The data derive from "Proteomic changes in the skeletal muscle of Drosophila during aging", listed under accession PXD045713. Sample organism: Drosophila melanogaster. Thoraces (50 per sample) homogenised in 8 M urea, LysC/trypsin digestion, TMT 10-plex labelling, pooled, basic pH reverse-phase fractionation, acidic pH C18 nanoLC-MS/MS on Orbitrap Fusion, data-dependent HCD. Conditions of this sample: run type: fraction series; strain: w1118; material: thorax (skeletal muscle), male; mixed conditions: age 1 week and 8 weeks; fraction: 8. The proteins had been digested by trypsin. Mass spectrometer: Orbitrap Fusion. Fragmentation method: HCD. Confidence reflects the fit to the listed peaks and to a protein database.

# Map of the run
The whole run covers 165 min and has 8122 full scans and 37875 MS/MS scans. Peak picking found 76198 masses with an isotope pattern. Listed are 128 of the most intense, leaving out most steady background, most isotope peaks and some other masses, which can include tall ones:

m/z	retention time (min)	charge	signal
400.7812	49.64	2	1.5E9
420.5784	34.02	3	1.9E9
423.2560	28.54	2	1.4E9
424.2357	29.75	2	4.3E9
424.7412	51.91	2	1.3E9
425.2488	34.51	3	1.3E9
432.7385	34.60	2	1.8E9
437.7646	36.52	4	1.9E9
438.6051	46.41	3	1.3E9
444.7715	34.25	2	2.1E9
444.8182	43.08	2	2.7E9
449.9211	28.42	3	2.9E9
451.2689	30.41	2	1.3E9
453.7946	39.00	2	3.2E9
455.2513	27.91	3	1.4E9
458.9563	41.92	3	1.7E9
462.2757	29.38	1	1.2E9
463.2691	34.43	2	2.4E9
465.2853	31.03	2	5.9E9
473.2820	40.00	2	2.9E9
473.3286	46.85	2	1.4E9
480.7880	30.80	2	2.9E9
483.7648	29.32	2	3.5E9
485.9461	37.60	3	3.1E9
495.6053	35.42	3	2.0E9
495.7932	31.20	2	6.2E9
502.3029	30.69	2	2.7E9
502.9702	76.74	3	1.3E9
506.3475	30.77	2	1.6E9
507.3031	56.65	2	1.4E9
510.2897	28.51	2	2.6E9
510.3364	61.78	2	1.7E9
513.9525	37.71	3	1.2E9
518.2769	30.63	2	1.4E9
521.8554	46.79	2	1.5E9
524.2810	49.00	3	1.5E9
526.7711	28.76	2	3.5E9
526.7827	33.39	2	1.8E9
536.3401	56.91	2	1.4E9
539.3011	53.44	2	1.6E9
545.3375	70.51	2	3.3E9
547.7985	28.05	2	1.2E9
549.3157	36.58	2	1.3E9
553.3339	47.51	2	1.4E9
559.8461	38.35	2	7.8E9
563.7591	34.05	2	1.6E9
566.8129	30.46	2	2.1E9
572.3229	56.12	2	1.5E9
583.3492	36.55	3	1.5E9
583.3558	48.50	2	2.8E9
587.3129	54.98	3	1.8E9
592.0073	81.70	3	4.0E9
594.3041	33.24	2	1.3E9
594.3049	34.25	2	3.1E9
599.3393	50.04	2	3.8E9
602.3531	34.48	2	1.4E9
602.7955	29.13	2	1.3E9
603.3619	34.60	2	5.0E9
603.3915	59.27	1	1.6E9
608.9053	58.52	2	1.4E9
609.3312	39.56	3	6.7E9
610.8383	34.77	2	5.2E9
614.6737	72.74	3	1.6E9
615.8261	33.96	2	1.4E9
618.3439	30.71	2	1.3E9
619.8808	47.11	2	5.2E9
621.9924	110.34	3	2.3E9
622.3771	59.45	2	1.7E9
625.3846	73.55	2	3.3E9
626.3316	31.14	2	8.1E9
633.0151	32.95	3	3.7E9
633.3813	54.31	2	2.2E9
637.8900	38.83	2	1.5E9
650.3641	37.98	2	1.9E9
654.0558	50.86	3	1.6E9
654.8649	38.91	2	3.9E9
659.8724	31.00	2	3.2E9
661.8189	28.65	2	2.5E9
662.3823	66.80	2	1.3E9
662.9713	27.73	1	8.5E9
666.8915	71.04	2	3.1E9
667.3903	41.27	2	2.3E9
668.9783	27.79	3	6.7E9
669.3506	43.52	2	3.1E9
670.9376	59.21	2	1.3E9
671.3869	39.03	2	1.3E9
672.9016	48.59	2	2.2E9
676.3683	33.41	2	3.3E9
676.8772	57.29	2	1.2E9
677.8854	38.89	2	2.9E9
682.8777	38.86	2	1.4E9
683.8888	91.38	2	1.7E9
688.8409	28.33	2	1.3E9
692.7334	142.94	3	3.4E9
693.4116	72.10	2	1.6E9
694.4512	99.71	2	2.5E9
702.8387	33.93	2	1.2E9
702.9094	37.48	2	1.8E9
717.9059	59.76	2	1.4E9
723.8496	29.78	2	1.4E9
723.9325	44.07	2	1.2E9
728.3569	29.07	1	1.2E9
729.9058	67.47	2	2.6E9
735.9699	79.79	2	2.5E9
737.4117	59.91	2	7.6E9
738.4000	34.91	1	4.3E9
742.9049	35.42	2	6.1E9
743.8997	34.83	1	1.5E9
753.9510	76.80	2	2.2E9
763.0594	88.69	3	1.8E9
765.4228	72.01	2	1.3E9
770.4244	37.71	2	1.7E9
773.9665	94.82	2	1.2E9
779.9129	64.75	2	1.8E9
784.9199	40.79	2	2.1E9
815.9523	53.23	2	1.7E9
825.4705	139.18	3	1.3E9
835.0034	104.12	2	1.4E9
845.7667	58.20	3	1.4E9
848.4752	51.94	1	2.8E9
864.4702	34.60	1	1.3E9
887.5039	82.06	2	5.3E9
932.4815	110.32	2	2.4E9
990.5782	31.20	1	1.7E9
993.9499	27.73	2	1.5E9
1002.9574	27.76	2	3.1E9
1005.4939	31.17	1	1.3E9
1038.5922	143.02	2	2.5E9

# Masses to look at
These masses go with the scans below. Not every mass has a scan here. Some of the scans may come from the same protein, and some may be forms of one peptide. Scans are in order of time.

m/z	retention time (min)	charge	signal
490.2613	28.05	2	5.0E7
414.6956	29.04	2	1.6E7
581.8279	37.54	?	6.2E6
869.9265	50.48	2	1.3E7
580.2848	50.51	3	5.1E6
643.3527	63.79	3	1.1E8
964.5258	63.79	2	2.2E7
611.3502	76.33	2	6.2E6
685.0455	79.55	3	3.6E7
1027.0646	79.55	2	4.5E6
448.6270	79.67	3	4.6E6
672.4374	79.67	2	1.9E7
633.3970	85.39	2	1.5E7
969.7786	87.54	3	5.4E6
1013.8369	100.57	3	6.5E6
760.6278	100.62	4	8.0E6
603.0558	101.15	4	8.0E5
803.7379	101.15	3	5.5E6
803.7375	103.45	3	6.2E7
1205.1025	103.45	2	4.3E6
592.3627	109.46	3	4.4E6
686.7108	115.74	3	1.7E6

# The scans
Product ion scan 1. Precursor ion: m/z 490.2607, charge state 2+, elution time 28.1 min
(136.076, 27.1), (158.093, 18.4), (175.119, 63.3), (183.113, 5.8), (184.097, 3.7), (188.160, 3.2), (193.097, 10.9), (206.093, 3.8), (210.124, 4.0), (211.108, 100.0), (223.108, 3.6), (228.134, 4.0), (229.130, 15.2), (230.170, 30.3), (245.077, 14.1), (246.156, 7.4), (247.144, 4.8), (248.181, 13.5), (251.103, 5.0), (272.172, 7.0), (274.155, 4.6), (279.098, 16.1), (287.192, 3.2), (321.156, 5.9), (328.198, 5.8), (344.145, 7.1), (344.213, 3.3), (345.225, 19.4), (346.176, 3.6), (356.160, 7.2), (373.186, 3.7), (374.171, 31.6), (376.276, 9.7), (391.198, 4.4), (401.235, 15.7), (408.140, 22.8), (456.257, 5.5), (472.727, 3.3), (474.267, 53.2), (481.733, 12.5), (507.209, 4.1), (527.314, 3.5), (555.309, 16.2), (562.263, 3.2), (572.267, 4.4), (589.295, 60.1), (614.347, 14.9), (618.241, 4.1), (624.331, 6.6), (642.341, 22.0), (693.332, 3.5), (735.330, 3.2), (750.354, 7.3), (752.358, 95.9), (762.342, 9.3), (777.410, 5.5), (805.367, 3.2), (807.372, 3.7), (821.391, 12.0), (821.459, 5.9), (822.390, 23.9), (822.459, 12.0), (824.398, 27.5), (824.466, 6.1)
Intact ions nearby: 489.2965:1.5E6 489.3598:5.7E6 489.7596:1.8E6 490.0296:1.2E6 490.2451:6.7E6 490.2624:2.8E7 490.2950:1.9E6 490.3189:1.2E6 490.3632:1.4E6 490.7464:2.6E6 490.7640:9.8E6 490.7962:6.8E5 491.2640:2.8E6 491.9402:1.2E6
Fragment assignments:
imm. Y	136.08
y1-NH3	158.09
y1	175.12
whole tag	230.17
b1	287.19
y2-NH3	321.16
b2	344.21
b3	401.24
a5	527.31
b5	555.31
y5-NH3	562.26
a6	614.35
b6-H2O	624.33
b6	642.34
y7	693.33
Sequence: (tmt)-GGGPGSYR 99%
From: LD40489p (SF2, Q9V3W7)

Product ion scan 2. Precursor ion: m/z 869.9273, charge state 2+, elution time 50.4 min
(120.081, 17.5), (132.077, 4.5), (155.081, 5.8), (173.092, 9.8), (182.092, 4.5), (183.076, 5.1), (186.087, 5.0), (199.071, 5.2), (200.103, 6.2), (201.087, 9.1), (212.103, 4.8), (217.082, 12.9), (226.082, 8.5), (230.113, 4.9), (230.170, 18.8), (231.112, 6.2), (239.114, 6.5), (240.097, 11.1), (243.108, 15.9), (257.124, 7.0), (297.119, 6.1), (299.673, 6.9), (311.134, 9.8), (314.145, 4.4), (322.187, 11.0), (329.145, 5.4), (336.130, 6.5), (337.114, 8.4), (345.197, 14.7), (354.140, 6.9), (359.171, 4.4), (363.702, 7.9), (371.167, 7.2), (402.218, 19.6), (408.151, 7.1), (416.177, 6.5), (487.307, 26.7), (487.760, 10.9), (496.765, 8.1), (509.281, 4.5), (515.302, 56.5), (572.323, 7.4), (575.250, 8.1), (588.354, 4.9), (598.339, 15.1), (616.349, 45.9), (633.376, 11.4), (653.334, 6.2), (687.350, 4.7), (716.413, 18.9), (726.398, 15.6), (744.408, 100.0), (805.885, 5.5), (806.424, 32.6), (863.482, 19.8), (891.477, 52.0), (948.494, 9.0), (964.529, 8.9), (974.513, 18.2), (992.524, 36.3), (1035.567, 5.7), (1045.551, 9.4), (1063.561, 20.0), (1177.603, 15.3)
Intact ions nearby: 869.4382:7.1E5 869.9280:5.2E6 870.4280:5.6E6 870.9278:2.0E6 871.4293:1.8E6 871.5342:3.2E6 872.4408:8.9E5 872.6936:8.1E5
Fragment assignments:
imm. F	120.08
TA-H2O internal	155.08
TA internal	173.09
AE-H2O internal	183.08
AN internal	186.09
QA internal	200.10
AE internal	201.09
TQ-H2O internal	212.10
y2-H2O	217.08
TQ internal	230.11
whole tag	230.17
NQ internal	243.11
QQ internal	257.12
QAE-H2O internal	311.13
ANQ internal	314.15
QAE internal	329.15
b1	345.20
NQQ internal	371.17
b2	402.22
y4-H2O	416.18
a3	487.31
b3	515.30
a4	588.35
b4-H2O	598.34
b4	616.35
a5	716.41
b5-H2O	726.40
b5	744.41
a6	863.48
b6	891.48
a7	964.53
b7-H2O	974.51
b7	992.52
a8	1035.57
b8-H2O	1045.55
b8	1063.56
b9	1177.60
Sequence: (tmt)-DGITQFTANQQAES 95%
From: mitogen-activated protein kinase kinase (Mkk4, Q7KPX5)

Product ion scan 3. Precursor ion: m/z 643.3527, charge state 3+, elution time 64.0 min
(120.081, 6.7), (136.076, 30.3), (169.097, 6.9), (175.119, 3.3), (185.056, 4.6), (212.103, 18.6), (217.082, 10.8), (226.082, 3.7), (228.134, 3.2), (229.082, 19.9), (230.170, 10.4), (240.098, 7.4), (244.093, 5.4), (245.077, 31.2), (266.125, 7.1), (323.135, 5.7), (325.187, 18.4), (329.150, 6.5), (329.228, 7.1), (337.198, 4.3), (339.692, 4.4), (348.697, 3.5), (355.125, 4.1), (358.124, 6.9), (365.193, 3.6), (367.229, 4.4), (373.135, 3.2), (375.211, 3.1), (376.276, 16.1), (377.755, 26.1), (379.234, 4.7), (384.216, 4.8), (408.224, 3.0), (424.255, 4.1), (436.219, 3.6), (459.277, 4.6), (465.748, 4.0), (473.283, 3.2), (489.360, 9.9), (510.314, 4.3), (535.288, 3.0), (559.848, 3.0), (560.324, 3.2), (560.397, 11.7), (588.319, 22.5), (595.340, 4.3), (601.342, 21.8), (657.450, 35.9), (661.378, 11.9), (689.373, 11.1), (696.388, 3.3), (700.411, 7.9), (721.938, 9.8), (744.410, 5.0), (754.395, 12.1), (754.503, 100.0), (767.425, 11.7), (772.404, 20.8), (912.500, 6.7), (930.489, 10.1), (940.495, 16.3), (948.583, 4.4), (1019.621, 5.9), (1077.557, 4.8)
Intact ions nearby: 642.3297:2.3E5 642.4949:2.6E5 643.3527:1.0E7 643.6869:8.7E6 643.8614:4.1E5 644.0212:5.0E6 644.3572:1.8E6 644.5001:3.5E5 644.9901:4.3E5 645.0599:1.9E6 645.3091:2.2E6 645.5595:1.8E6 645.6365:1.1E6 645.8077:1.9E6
Fragment assignments:
VAG internal	228.13
b2	229.08
whole tag	230.17
AGH internal	266.13
PNL internal	325.19
y4++	329.23
DEQ-H2O internal	355.13
b3	358.12
VAGH internal	365.19
DEQ internal	373.14
y1	376.28
y5++	377.76
PPAL internal	379.23
PNLV internal	424.26
y2	489.36
y8++	510.31
y9++	559.85
y3	560.40
y4	657.45
y12++	721.94
y5	754.50
y7	948.58
y8	1019.62
Sequence: (ac)-ADEQPNLVAGHPPALK(tmt) 99%
From: GEO09647p1 (BcDNA:RH17411, Q7JRC0)

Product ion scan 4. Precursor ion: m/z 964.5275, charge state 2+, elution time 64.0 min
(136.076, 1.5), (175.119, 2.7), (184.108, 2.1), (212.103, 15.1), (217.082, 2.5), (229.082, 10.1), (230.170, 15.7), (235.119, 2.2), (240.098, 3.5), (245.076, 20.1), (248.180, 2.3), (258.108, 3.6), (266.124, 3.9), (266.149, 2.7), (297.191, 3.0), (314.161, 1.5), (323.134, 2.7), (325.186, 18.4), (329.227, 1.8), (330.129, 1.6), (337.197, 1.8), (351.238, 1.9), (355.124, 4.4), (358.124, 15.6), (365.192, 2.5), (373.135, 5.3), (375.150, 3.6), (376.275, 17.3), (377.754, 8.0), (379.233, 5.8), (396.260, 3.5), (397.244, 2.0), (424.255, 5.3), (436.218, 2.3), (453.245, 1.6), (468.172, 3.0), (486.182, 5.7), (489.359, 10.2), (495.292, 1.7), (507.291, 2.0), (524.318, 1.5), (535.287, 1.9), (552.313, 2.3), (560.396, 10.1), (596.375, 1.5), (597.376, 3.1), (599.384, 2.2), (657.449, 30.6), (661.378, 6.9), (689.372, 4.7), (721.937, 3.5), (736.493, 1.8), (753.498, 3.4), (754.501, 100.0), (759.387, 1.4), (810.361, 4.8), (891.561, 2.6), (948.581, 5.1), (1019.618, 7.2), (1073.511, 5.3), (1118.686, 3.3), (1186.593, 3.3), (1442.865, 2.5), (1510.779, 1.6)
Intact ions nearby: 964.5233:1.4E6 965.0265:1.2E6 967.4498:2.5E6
The same neutral mass as scan 3, in a different charge state and at about the same time. Shared peaks include scan 3's y1, y2, y3, y4, y5, y7, y8 and y12++.
Fragment assignments:
PN-CO internal	184.11
PN internal	212.10
DE-CO internal	217.08
b2	229.08
whole tag	230.17
HP internal	235.12
EQ-H2O internal	240.10
DE internal	245.08
EQ internal	258.11
AGH internal	266.12
PPA internal	266.15
PNL internal	325.19
a3	330.13
DEQ-H2O internal	355.12
b3	358.12
VAGH internal	365.19
DEQ internal	373.14
y1	376.28
PPAL internal	379.23
PNLV internal	424.26
QPNL internal	453.25
b4-H2O	468.17
b4	486.18
y2	489.36
PNLVA internal	495.29
PNLVAG internal	552.31
y3	560.40
y4	657.45
y12++	721.94
y5	754.50
b7	810.36
y6	891.56
y7	948.58
y8	1019.62
y9	1118.69
y12	1442.87
Sequence: (ac)-ADEQPNLVAGHPPALK(tmt) 99%
From: GEO09647p1 (BcDNA:RH17411, Q7JRC0)

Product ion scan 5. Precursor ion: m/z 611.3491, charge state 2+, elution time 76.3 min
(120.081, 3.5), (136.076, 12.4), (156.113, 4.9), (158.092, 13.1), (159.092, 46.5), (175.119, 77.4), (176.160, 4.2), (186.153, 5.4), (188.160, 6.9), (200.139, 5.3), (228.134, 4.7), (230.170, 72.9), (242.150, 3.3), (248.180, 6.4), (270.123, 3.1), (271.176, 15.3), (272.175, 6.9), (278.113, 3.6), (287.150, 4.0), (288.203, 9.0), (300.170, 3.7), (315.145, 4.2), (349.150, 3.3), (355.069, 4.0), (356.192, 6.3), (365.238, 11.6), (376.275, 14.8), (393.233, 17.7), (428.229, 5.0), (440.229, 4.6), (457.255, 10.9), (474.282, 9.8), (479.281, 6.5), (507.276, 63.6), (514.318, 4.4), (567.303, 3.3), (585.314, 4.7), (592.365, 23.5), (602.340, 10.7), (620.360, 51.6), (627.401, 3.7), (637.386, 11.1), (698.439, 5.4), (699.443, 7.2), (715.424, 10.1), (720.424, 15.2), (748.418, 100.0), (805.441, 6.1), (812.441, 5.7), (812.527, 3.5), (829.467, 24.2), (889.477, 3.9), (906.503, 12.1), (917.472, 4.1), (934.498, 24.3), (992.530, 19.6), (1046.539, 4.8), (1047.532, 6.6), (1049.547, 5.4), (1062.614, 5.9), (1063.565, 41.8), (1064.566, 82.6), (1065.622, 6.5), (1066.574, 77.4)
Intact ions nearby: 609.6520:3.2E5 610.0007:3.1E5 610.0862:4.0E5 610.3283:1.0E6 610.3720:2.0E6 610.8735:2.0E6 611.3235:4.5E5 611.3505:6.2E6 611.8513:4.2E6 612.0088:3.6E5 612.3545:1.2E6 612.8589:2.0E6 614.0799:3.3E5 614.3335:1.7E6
Fragment assignments:
imm. Y	136.08
y1-NH3	158.09
imm. W	159.09
y1	175.12
NI-CO internal	200.14
NI internal	228.13
whole tag	230.17
IQ internal	242.15
y2-NH3	271.18
WL-CO internal	272.18
QW-CO internal	287.15
y2	288.20
WL internal	300.17
QW internal	315.15
NIQ internal	356.19
a1	365.24
b1	393.23
IQW internal	428.23
y3-NH3	457.26
y3	474.28
a2	479.28
b2	507.28
y4-NH3	585.31
a3	592.37
y4	602.34
b3	620.36
y5	715.42
a4	720.42
b4	748.42
y6-NH3	812.44
y6	829.47
a5	906.50
b5-NH3	917.47
b5	934.50
Sequence: (tmt)-YNIQWLR 99%
From: Multidrug resistance protein homolog 65 (Mdr65, Q00748)

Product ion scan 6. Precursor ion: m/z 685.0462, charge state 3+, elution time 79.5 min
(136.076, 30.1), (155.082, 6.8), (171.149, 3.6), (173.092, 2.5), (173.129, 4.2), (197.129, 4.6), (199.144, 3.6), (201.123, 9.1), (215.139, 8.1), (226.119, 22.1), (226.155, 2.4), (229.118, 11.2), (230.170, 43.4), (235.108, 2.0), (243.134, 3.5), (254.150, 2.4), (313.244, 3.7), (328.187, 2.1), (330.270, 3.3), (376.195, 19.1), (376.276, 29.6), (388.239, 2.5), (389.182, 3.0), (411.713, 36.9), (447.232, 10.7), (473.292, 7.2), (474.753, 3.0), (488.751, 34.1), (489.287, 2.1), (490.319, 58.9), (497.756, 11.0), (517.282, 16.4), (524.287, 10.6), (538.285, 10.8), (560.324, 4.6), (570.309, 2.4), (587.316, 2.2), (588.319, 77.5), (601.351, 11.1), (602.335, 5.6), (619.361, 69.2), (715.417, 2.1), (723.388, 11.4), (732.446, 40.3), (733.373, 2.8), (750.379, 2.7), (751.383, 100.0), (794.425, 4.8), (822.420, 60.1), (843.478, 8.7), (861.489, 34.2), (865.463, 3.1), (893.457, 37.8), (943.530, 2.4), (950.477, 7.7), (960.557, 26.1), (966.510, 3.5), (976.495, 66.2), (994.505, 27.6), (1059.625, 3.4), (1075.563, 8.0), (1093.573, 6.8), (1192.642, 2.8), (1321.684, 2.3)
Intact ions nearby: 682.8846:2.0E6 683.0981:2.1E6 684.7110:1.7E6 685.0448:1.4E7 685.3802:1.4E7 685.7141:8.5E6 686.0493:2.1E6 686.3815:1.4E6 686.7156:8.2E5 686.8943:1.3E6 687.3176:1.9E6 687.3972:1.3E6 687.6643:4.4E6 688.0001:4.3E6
Fragment assignments:
imm. Y	136.08
AT-H2O internal	155.08
VV-CO internal	171.15
AT internal	173.09
TV-CO internal	173.13
VV internal	199.14
TV internal	201.12
EI-CO internal	215.14
VE internal	229.12
whole tag	230.17
AY internal	235.11
EI internal	243.13
VVE internal	328.19
y1	376.28
b2	388.24
y2-NH3	473.29
a3	489.29
y2	490.32
b3	517.28
a4	560.32
b4-H2O	570.31
b4	588.32
y3-H2O	601.35
y3-NH3	602.34
y3	619.36
y4-NH3	715.42
a5	723.39
y4	732.45
b5-H2O	733.37
b5	751.38
a6	794.43
b6	822.42
y5-H2O	843.48
y5	861.49
a7	865.46
b7	893.46
y6-NH3	943.53
y6	960.56
a8	966.51
b8-H2O	976.50
b8	994.51
y7	1059.63
b9-H2O	1075.56
b9	1093.57
b10	1192.64
b11	1321.68
Sequence: (tmt)-GTEAYAATVVEIENK(tmt) 99%
From: Serine protease inhibitor 27A (Spn27A, Q9V3N1)

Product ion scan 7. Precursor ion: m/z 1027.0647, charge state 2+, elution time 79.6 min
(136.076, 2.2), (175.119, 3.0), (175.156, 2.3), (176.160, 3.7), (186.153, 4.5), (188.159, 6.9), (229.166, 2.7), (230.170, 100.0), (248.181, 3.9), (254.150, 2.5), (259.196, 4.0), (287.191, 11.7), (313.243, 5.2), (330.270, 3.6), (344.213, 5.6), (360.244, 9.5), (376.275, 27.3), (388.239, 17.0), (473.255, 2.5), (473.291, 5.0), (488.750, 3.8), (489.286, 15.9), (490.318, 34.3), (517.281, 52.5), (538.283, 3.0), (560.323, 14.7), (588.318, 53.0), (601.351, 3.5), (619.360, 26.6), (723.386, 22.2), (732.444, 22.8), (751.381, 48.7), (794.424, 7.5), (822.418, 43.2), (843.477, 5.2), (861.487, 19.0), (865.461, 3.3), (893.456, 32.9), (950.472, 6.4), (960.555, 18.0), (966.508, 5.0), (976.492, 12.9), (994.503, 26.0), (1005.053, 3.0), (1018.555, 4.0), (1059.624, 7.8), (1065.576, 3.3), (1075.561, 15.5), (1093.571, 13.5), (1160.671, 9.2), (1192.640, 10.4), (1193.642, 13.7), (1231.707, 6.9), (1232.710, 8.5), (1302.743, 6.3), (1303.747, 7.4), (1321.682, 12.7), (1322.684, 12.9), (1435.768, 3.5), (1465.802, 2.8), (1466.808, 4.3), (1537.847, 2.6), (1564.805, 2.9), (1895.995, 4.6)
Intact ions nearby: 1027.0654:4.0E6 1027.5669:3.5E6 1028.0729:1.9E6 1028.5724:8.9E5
Same neutral mass as scan 6, in a different charge state and at about the same time. The peaks in common include that scan's b11, y1, y2, y3, y4, y5, y6 and y7.
Fragment assignments:
imm. Y	136.08
whole tag	230.17
a1	259.20
b1	287.19
a2	360.24
y1	376.28
b2	388.24
y2-NH3	473.29
a3	489.29
y2	490.32
b3	517.28
a4	560.32
b4	588.32
y3-H2O	601.35
y3	619.36
a5	723.39
y4	732.44
b5	751.38
a6	794.42
b6	822.42
y5-H2O	843.48
y5	861.49
a7	865.46
b7	893.46
y6	960.56
a8	966.51
b8-H2O	976.49
b8	994.50
precursor-NH3++	1018.56
y7	1059.62
a9	1065.58
b9-H2O	1075.56
b9	1093.57
y8	1160.67
b10	1192.64
b10 isotope	1193.64
y9	1231.71
y9 isotope	1232.71
y10	1302.74
y10 isotope	1303.75
b11	1321.68
b11 isotope	1322.68
y11	1465.80
y11 isotope	1466.81
Sequence: (tmt)-GTEAYAATVVEIENK(tmt) 99%
From: Serine protease inhibitor 27A (Spn27A, Q9V3N1)

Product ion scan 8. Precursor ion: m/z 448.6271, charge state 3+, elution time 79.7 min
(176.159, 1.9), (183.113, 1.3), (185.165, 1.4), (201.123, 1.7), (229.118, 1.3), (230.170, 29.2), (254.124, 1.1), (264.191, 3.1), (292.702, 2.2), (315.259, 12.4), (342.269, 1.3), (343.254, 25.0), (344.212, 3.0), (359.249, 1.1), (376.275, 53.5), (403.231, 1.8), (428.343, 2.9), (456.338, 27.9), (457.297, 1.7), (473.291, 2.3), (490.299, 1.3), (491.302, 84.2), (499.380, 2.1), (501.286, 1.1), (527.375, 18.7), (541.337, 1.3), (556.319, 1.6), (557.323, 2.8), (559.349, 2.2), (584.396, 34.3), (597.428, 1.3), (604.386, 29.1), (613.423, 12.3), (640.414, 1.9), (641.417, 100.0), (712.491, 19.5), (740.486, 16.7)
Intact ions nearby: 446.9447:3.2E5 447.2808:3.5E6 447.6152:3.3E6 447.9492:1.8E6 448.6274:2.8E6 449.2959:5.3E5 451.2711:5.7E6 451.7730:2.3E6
Fragment assignments:
ID-CO internal	201.12
ID internal	229.12
whole tag	230.17
a1	315.26
b1	343.25
y1-NH3	359.25
y1	376.28
a2	428.34
b2	456.34
y2-H2O	473.29
y2	491.30
a3	499.38
b3	527.38
b4	584.40
y3	604.39
a5	613.42
b5	641.42
a6	712.49
b6	740.49
Sequence: (tmt)-ILAGGVIDK(tmt) 99%
From: RE31492p (vari, Q8SXI6)

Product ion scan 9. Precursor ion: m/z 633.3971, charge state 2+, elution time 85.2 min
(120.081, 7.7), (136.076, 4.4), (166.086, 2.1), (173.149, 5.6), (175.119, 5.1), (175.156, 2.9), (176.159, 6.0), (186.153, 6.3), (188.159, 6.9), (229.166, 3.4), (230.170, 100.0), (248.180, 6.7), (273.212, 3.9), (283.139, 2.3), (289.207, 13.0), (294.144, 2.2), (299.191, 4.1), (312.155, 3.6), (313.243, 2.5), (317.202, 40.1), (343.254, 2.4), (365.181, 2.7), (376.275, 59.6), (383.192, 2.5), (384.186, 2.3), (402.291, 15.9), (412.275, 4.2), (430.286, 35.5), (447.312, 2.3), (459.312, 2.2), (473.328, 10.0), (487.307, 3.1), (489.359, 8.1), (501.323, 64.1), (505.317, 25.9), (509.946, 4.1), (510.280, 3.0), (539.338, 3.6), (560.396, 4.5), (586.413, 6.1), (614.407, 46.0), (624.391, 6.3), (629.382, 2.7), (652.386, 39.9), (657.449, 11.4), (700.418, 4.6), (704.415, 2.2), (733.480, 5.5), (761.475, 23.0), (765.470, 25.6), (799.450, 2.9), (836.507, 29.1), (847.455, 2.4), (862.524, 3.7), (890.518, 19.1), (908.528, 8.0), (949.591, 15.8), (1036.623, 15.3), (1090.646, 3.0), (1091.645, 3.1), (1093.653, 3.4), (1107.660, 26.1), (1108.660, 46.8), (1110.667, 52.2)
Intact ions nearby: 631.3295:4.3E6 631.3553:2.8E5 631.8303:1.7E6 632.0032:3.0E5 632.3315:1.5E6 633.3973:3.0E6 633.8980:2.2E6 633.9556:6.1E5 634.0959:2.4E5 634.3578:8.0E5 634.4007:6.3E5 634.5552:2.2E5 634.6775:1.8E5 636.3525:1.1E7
Fragment assignments:
imm. F	120.08
whole tag	230.17
a1	289.21
b1	317.20
y1	376.28
a2	402.29
b2-H2O	412.28
b2	430.29
a3	473.33
y2-H2O	487.31
b3	501.32
y2	505.32
a4	586.41
b4	614.41
precursor-H2O++	624.39
y3	652.39
a5	733.48
b5	761.48
y4	765.47
y5	836.51
a6	862.52
b6	890.52
y6	949.59
Sequence: (tmt)-SLALFEK(tmt) 99%
From: Multidrug resistance protein homolog 65 (Mdr65, Q00748)

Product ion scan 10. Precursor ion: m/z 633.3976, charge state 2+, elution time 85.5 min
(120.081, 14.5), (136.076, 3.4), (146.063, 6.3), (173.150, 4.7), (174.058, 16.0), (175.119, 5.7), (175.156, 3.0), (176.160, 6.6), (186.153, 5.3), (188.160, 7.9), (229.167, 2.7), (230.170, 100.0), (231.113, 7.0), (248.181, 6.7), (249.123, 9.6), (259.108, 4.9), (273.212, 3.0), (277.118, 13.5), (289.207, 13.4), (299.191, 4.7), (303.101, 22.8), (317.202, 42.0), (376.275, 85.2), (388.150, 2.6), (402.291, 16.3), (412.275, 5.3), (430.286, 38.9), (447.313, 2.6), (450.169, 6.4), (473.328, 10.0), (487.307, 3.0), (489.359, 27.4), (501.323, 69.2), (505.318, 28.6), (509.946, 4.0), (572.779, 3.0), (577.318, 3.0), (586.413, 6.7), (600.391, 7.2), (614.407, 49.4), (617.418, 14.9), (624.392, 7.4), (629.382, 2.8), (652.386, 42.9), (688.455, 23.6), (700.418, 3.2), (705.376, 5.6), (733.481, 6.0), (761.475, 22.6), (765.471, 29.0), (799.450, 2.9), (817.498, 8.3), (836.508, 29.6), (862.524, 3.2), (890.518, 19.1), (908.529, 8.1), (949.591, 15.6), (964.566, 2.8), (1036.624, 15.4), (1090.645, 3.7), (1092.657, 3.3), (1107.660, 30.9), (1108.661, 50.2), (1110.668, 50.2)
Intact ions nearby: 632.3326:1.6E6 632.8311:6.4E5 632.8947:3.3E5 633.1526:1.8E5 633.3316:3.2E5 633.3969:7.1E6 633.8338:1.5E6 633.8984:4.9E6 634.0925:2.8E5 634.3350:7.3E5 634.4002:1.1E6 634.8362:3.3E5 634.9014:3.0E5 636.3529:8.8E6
Same precursor as scan 9 and at about the same time. Recurring here: that scan's b5, b6, y1, y2, y3, y4, y5 and y6.
Fragment assignments:
imm. F	120.08
whole tag	230.17
FE-CO internal	249.12
FE-H2O internal	259.11
FE internal	277.12
a1	289.21
b1	317.20
y1	376.28
a2	402.29
b2-H2O	412.28
b2	430.29
a3	473.33
y2-H2O	487.31
b3	501.32
y2	505.32
a4	586.41
b4	614.41
precursor-H2O++	624.39
y3	652.39
a5	733.48
b5	761.48
y4	765.47
y5	836.51
a6	862.52
b6	890.52
y6	949.59
Sequence: (tmt)-SLALFEK(tmt) 99%
From: Multidrug resistance protein homolog 65 (Mdr65, Q00748)

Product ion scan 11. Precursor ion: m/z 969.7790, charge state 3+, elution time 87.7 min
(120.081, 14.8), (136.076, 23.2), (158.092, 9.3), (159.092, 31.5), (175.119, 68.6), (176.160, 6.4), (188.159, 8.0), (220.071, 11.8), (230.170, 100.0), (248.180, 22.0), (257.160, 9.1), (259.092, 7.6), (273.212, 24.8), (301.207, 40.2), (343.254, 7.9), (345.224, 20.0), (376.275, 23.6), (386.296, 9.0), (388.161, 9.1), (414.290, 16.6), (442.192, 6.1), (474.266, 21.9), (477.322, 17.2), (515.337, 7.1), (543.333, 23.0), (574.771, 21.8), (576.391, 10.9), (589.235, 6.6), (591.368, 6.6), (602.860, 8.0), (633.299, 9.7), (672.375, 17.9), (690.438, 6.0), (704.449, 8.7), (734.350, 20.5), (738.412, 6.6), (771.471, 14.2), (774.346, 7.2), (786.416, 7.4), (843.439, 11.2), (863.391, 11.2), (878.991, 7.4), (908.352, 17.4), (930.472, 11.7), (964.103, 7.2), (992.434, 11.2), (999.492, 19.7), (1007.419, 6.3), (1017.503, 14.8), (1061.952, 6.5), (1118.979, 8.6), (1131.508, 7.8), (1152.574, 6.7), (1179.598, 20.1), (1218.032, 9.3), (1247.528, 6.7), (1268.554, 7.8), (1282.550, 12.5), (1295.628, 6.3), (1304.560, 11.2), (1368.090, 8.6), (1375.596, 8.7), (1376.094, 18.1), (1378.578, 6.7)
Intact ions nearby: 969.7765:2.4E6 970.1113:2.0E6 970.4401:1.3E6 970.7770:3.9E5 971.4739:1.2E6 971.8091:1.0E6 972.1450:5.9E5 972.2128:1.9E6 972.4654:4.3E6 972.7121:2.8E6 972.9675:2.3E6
Fragment assignments:
imm. F	120.08
imm. Y	136.08
y1-NH3	158.09
imm. W	159.09
y1	175.12
whole tag	230.17
y2-NH3	257.16
EE internal	259.09
a1	273.21
b1	301.21
y3	345.22
a2	386.30
b2	414.29
y4	474.27
a3	515.34
b3	543.33
y9++	574.77
b4	672.38
y6	734.35
b5	786.42
b6	843.44
y7	863.39
b7	930.47
precursor-NH3+++	964.10
y8	992.43
b8-H2O	999.49
b8	1017.50
y9-NH3	1131.51
Sequence: (tmt)-ALEENGSSYWFMDREEMEEAVR 99%
From: RE31492p (vari, Q8SXI6)

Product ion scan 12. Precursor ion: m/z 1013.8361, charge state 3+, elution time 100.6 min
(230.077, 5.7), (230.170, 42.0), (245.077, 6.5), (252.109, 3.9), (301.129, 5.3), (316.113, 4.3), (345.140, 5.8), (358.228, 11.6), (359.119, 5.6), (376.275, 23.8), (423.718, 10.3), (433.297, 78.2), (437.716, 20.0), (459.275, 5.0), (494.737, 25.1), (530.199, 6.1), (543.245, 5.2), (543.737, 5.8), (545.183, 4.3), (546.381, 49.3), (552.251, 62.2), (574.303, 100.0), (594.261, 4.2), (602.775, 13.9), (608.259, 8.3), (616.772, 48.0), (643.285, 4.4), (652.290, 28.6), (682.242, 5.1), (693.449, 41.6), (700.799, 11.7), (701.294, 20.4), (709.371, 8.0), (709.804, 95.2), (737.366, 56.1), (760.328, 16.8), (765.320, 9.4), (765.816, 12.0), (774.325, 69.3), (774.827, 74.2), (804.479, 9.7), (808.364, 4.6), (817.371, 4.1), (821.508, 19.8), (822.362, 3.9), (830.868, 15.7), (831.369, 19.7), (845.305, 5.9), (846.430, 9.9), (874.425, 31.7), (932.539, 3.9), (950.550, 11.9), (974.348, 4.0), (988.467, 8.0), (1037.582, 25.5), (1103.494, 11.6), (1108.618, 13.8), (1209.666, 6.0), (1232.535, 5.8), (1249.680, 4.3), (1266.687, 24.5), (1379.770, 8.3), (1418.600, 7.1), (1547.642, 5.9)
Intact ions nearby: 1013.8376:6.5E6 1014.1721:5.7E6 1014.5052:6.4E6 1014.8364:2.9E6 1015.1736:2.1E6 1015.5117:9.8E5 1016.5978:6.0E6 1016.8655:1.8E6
Fragment assignments:
ND internal	230.08
whole tag	230.17
DE internal	245.08
HN internal	252.11
YH internal	301.13
DEA internal	316.11
SEQ internal	345.14
b1	358.23
NDE internal	359.12
y1	376.28
y2	433.30
b5++	437.72
b2	459.28
b6++	494.74
DYHN internal	530.20
b7-H2O++	543.25
b7-NH3++	543.74
y3	546.38
b7++	552.25
b3	574.30
b8-NH3++	608.26
b8++	616.77
b9-H2O++	643.29
b9++	652.29
y4	693.45
b10-H2O++	700.80
b10-NH3++	701.29
a4	709.37
b10++	709.80
b4	737.37
b11-H2O++	765.32
b11-NH3++	765.82
b11++	774.33
b11++ isotope	774.83
y5-NH3	804.48
y5	821.51
b12-NH3++	822.36
b12++	830.87
b12++ isotope	831.37
a5	846.43
b5	874.43
y6-H2O	932.54
y6	950.55
b6	988.47
y7	1037.58
b7	1103.49
y8	1108.62
y9	1209.67
b8	1232.54
y10	1266.69
y11	1379.77
b10	1418.60
b11	1547.64
Sequence: (tmt)-QTDYHNDEADELLGTASEQFLGK(tmt) 99%
From: Flotillin-2 (Flo2, O61492)

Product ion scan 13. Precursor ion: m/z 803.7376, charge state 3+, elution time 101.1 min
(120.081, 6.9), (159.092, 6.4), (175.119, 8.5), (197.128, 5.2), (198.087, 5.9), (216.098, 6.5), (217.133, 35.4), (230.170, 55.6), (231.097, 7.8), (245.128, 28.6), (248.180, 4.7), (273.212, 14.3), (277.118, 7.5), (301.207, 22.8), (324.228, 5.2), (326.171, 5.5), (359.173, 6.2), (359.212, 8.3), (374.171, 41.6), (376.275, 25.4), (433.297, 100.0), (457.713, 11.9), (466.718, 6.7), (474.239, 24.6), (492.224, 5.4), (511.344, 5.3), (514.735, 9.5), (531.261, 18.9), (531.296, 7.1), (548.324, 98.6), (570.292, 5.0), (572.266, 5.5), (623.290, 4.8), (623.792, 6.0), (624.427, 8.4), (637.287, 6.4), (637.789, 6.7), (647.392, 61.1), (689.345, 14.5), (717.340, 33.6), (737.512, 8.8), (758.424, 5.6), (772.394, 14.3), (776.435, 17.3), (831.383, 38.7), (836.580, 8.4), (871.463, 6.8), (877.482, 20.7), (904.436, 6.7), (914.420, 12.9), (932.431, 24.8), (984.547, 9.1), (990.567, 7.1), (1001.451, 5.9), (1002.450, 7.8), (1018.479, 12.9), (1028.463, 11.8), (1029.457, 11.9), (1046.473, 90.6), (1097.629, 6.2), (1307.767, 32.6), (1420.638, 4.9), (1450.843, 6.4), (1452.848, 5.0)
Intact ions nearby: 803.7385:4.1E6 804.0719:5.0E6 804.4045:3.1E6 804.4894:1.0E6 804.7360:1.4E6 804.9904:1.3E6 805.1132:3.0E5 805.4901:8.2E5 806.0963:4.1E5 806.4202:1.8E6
Fragment assignments:
imm. F	120.08
imm. W	159.09
NT-H2O internal	198.09
NT internal	216.10
PF-CO internal	217.13
whole tag	230.17
TE internal	231.10
PF internal	245.13
FE internal	277.12
NPF internal	359.17
b1	359.21
PFE internal	374.17
y1	376.28
y2	433.30
b2	474.24
b3	531.26
y3-NH3	531.30
y3	548.32
y4	647.39
a4	689.35
b4	717.34
y5-H2O	758.42
y5	776.44
b5	831.38
y6	877.48
a6	904.44
b6-H2O	914.42
b6	932.43
y7	990.57
a7	1018.48
b7-H2O	1028.46
b7	1046.47
Sequence: (tmt)-EDGWNTNPFELTEVDGK(tmt) 99%
From: Carnosine dipeptidase 2, isoform A (Cndp2, Q8MT58)

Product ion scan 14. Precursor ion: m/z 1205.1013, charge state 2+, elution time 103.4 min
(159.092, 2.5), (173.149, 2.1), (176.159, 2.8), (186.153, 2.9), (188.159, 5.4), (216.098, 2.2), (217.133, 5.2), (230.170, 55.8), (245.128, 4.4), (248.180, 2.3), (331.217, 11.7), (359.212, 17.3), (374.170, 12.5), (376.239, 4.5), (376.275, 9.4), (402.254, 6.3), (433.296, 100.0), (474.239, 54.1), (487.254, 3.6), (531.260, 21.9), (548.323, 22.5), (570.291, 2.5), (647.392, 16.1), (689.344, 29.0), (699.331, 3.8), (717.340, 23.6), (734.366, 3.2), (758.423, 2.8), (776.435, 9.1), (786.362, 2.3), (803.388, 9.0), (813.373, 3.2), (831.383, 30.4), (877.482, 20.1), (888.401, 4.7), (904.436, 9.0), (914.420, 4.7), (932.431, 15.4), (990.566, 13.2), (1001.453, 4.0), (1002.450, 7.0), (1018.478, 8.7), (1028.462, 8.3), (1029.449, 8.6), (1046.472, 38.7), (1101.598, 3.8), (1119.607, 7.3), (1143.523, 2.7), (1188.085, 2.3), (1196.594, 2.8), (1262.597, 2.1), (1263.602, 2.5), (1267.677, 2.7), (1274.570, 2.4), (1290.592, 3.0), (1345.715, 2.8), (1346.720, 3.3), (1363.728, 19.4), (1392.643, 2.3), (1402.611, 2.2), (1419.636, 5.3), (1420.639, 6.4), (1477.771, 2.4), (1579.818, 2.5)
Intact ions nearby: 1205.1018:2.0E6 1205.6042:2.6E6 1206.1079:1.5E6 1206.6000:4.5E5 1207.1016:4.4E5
The same neutral mass as scan 13, in a different charge state, but 2 min later. The peaks in common include scan 13's b7, y1, y2, y3, y4, y5, y6 and y7.
Fragment assignments:
imm. W	159.09
NT internal	216.10
PF-CO internal	217.13
whole tag	230.17
PF internal	245.13
a1	331.22
b1	359.21
PFE internal	374.17
y1	376.28
y2	433.30
b2	474.24
PFEL internal	487.25
b3	531.26
y3	548.32
y4	647.39
a4	689.34
b4-H2O	699.33
b4	717.34
y5-H2O	758.42
y5	776.44
a5	803.39
b5-H2O	813.37
b5	831.38
y6	877.48
a6	904.44
b6-H2O	914.42
b6	932.43
y7	990.57
a7	1018.48
b7-H2O	1028.46
b7-NH3	1029.45
b7	1046.47
y8-H2O	1101.60
y8	1119.61
b8	1143.52
precursor-NH3++	1196.59
a9	1262.60
a9 isotope	1263.60
b9	1290.59
y10-H2O	1345.72
y10-H2O isotope	1346.72
y10	1363.73
b10-NH3	1402.61
b10	1419.64
b10 isotope	1420.64
y11	1477.77
Sequence: (tmt)-EDGWNTNPFELTEVDGK(tmt) 99%
From: Carnosine dipeptidase 2, isoform A (Cndp2, Q8MT58)

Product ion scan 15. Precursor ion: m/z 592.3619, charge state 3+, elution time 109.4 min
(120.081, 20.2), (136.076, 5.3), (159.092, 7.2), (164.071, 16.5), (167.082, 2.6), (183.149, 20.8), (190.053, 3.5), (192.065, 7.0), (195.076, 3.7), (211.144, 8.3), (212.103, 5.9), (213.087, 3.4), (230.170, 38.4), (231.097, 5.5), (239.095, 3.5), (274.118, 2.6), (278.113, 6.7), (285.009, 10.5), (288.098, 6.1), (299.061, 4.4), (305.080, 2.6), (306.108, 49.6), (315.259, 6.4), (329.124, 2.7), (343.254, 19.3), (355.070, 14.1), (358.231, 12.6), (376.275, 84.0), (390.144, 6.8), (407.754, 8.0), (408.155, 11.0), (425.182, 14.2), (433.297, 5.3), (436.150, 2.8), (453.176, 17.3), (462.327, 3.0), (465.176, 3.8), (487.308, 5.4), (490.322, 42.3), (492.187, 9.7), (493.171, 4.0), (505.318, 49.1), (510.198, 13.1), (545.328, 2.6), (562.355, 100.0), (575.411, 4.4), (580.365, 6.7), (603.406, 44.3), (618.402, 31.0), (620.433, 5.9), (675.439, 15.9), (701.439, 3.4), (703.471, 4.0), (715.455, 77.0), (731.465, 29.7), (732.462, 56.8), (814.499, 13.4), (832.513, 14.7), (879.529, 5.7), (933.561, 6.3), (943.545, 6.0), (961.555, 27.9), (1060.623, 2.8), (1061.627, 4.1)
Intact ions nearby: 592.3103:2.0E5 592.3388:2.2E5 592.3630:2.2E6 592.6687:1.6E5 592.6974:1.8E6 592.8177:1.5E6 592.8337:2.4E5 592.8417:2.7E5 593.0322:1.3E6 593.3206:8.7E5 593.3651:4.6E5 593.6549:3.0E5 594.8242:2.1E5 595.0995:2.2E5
Fragment assignments:
imm. F	120.08
PL-CO internal	183.15
PL internal	211.14
TE-H2O internal	213.09
whole tag	230.17
TE internal	231.10
a1	315.26
b1	343.25
y4++	358.23
y1	376.28
a2	462.33
y2-H2O	487.31
b2	490.32
y2	505.32
a3	575.41
b3	603.41
y3	618.40
a4	703.47
y4	715.46
b4	731.47
b5-H2O	814.50
b5	832.51
a6	933.56
b6-H2O	943.55
b6	961.56
b7	1060.62
Sequence: (tmt)-IFLQTEVPLEK(tmt) 99%
From: SD10041p (IKKepsilon, Q86PE7)

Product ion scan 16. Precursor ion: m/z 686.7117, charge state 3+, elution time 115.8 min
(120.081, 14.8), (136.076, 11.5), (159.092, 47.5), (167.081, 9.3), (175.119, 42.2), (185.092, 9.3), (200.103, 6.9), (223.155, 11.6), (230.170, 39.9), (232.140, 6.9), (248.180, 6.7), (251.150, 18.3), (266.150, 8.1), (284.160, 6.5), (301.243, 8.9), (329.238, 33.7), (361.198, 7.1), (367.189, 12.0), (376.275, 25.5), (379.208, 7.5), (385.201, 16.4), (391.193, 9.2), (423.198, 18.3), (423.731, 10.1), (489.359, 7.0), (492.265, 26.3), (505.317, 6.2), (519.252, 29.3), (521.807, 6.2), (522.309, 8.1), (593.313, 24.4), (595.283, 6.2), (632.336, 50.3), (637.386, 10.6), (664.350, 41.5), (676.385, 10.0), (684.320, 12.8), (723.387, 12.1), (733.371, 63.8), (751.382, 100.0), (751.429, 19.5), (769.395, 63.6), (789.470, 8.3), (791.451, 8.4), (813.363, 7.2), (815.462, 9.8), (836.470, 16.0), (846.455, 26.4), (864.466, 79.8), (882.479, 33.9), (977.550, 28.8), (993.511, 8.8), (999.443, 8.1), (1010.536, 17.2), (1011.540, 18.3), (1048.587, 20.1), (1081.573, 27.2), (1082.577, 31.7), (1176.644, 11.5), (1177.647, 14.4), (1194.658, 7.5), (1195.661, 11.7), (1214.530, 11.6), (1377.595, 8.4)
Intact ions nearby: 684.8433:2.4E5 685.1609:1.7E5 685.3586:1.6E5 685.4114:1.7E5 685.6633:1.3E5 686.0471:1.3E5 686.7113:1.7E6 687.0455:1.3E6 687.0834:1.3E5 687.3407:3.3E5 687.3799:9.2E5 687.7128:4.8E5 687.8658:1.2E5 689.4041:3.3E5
Fragment assignments:
imm. F	120.08
y1	175.12
AQ internal	200.10
LH-CO internal	223.16
whole tag	230.17
LH internal	251.15
QLH internal	379.21
y6++	385.20
y3	391.19
b2	492.27
y4	519.25
b3	593.31
y5	632.34
b4	664.35
a5	723.39
b5-H2O	733.37
b5	751.38
y6	769.40
a6	836.47
b6-H2O	846.46
b6	864.47
y7	882.48
b7	977.55
y8-NH3	993.51
y8	1010.54
y8 isotope	1011.54
b8	1048.59
y9	1081.57
y9 isotope	1082.58
b9	1176.64
b9 isotope	1177.65
y10	1194.66
Sequence: (tmt)-FDTASLLAQLHLQTDR 99%
From: MAU2 chromatid cohesion factor homolog (Mau2, Q9VFC0)

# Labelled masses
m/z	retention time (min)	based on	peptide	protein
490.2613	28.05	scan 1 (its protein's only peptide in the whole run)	(tmt)-GGGPGSYR	SF2 (rests on one peptide)
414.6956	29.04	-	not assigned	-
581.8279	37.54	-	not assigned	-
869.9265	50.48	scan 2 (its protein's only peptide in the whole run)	(tmt)-DGITQFTANQQAES	Mkk4 (rests on one peptide)
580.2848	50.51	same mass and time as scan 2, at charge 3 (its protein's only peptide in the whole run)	(tmt)-DGITQFTANQQAES	Mkk4 (rests on one peptide)
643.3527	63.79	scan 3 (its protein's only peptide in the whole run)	(ac)-ADEQPNLVAGHPPALK(tmt)	GEO09647p1 (Q7JRC0) (rests on one peptide)
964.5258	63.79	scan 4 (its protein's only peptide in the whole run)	(ac)-ADEQPNLVAGHPPALK(tmt)	GEO09647p1 (Q7JRC0) (rests on one peptide)
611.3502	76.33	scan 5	(tmt)-YNIQWLR	Mdr65
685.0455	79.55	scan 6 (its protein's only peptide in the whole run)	(tmt)-GTEAYAATVVEIENK(tmt)	Spn27A (rests on one peptide)
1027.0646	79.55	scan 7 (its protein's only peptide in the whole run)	(tmt)-GTEAYAATVVEIENK(tmt)	Spn27A (rests on one peptide)
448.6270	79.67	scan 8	(tmt)-ILAGGVIDK(tmt)	vari
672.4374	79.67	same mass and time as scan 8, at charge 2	(tmt)-ILAGGVIDK(tmt)	vari
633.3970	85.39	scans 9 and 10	(tmt)-SLALFEK(tmt)	Mdr65
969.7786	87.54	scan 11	(tmt)-ALEENGSSYWFMDREEMEEAVR	vari
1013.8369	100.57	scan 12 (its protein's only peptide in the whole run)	(tmt)-QTDYHNDEADELLGTASEQFLGK(tmt)	Flo2 (rests on one peptide)
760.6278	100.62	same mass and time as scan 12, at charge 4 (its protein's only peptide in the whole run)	(tmt)-QTDYHNDEADELLGTASEQFLGK(tmt)	Flo2 (rests on one peptide)
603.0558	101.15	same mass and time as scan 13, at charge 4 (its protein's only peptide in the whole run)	(tmt)-EDGWNTNPFELTEVDGK(tmt)	Cndp2 (rests on one peptide)
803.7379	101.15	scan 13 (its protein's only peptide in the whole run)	(tmt)-EDGWNTNPFELTEVDGK(tmt)	Cndp2 (rests on one peptide)
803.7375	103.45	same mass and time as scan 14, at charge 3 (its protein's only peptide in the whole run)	(tmt)-EDGWNTNPFELTEVDGK(tmt)	Cndp2 (rests on one peptide)
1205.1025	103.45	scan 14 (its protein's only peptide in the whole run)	(tmt)-EDGWNTNPFELTEVDGK(tmt)	Cndp2 (rests on one peptide)
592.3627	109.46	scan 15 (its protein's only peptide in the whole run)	(tmt)-IFLQTEVPLEK(tmt)	IKKepsilon (rests on one peptide)
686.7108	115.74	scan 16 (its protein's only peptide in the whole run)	(tmt)-FDTASLLAQLHLQTDR	Mau2 (rests on one peptide)

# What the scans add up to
- Scans 5, 9 and 10: 2 peptides of Multidrug resistance protein homolog 65 (Mdr65, Q00748). These scans cover residues 474-480 and 663-669 of its 1302 residues.
- Scans 8 and 11: 2 peptides of RE31492p (vari, Q8SXI6). These scans cover residues 203-211 and 450-471 of its 636 residues.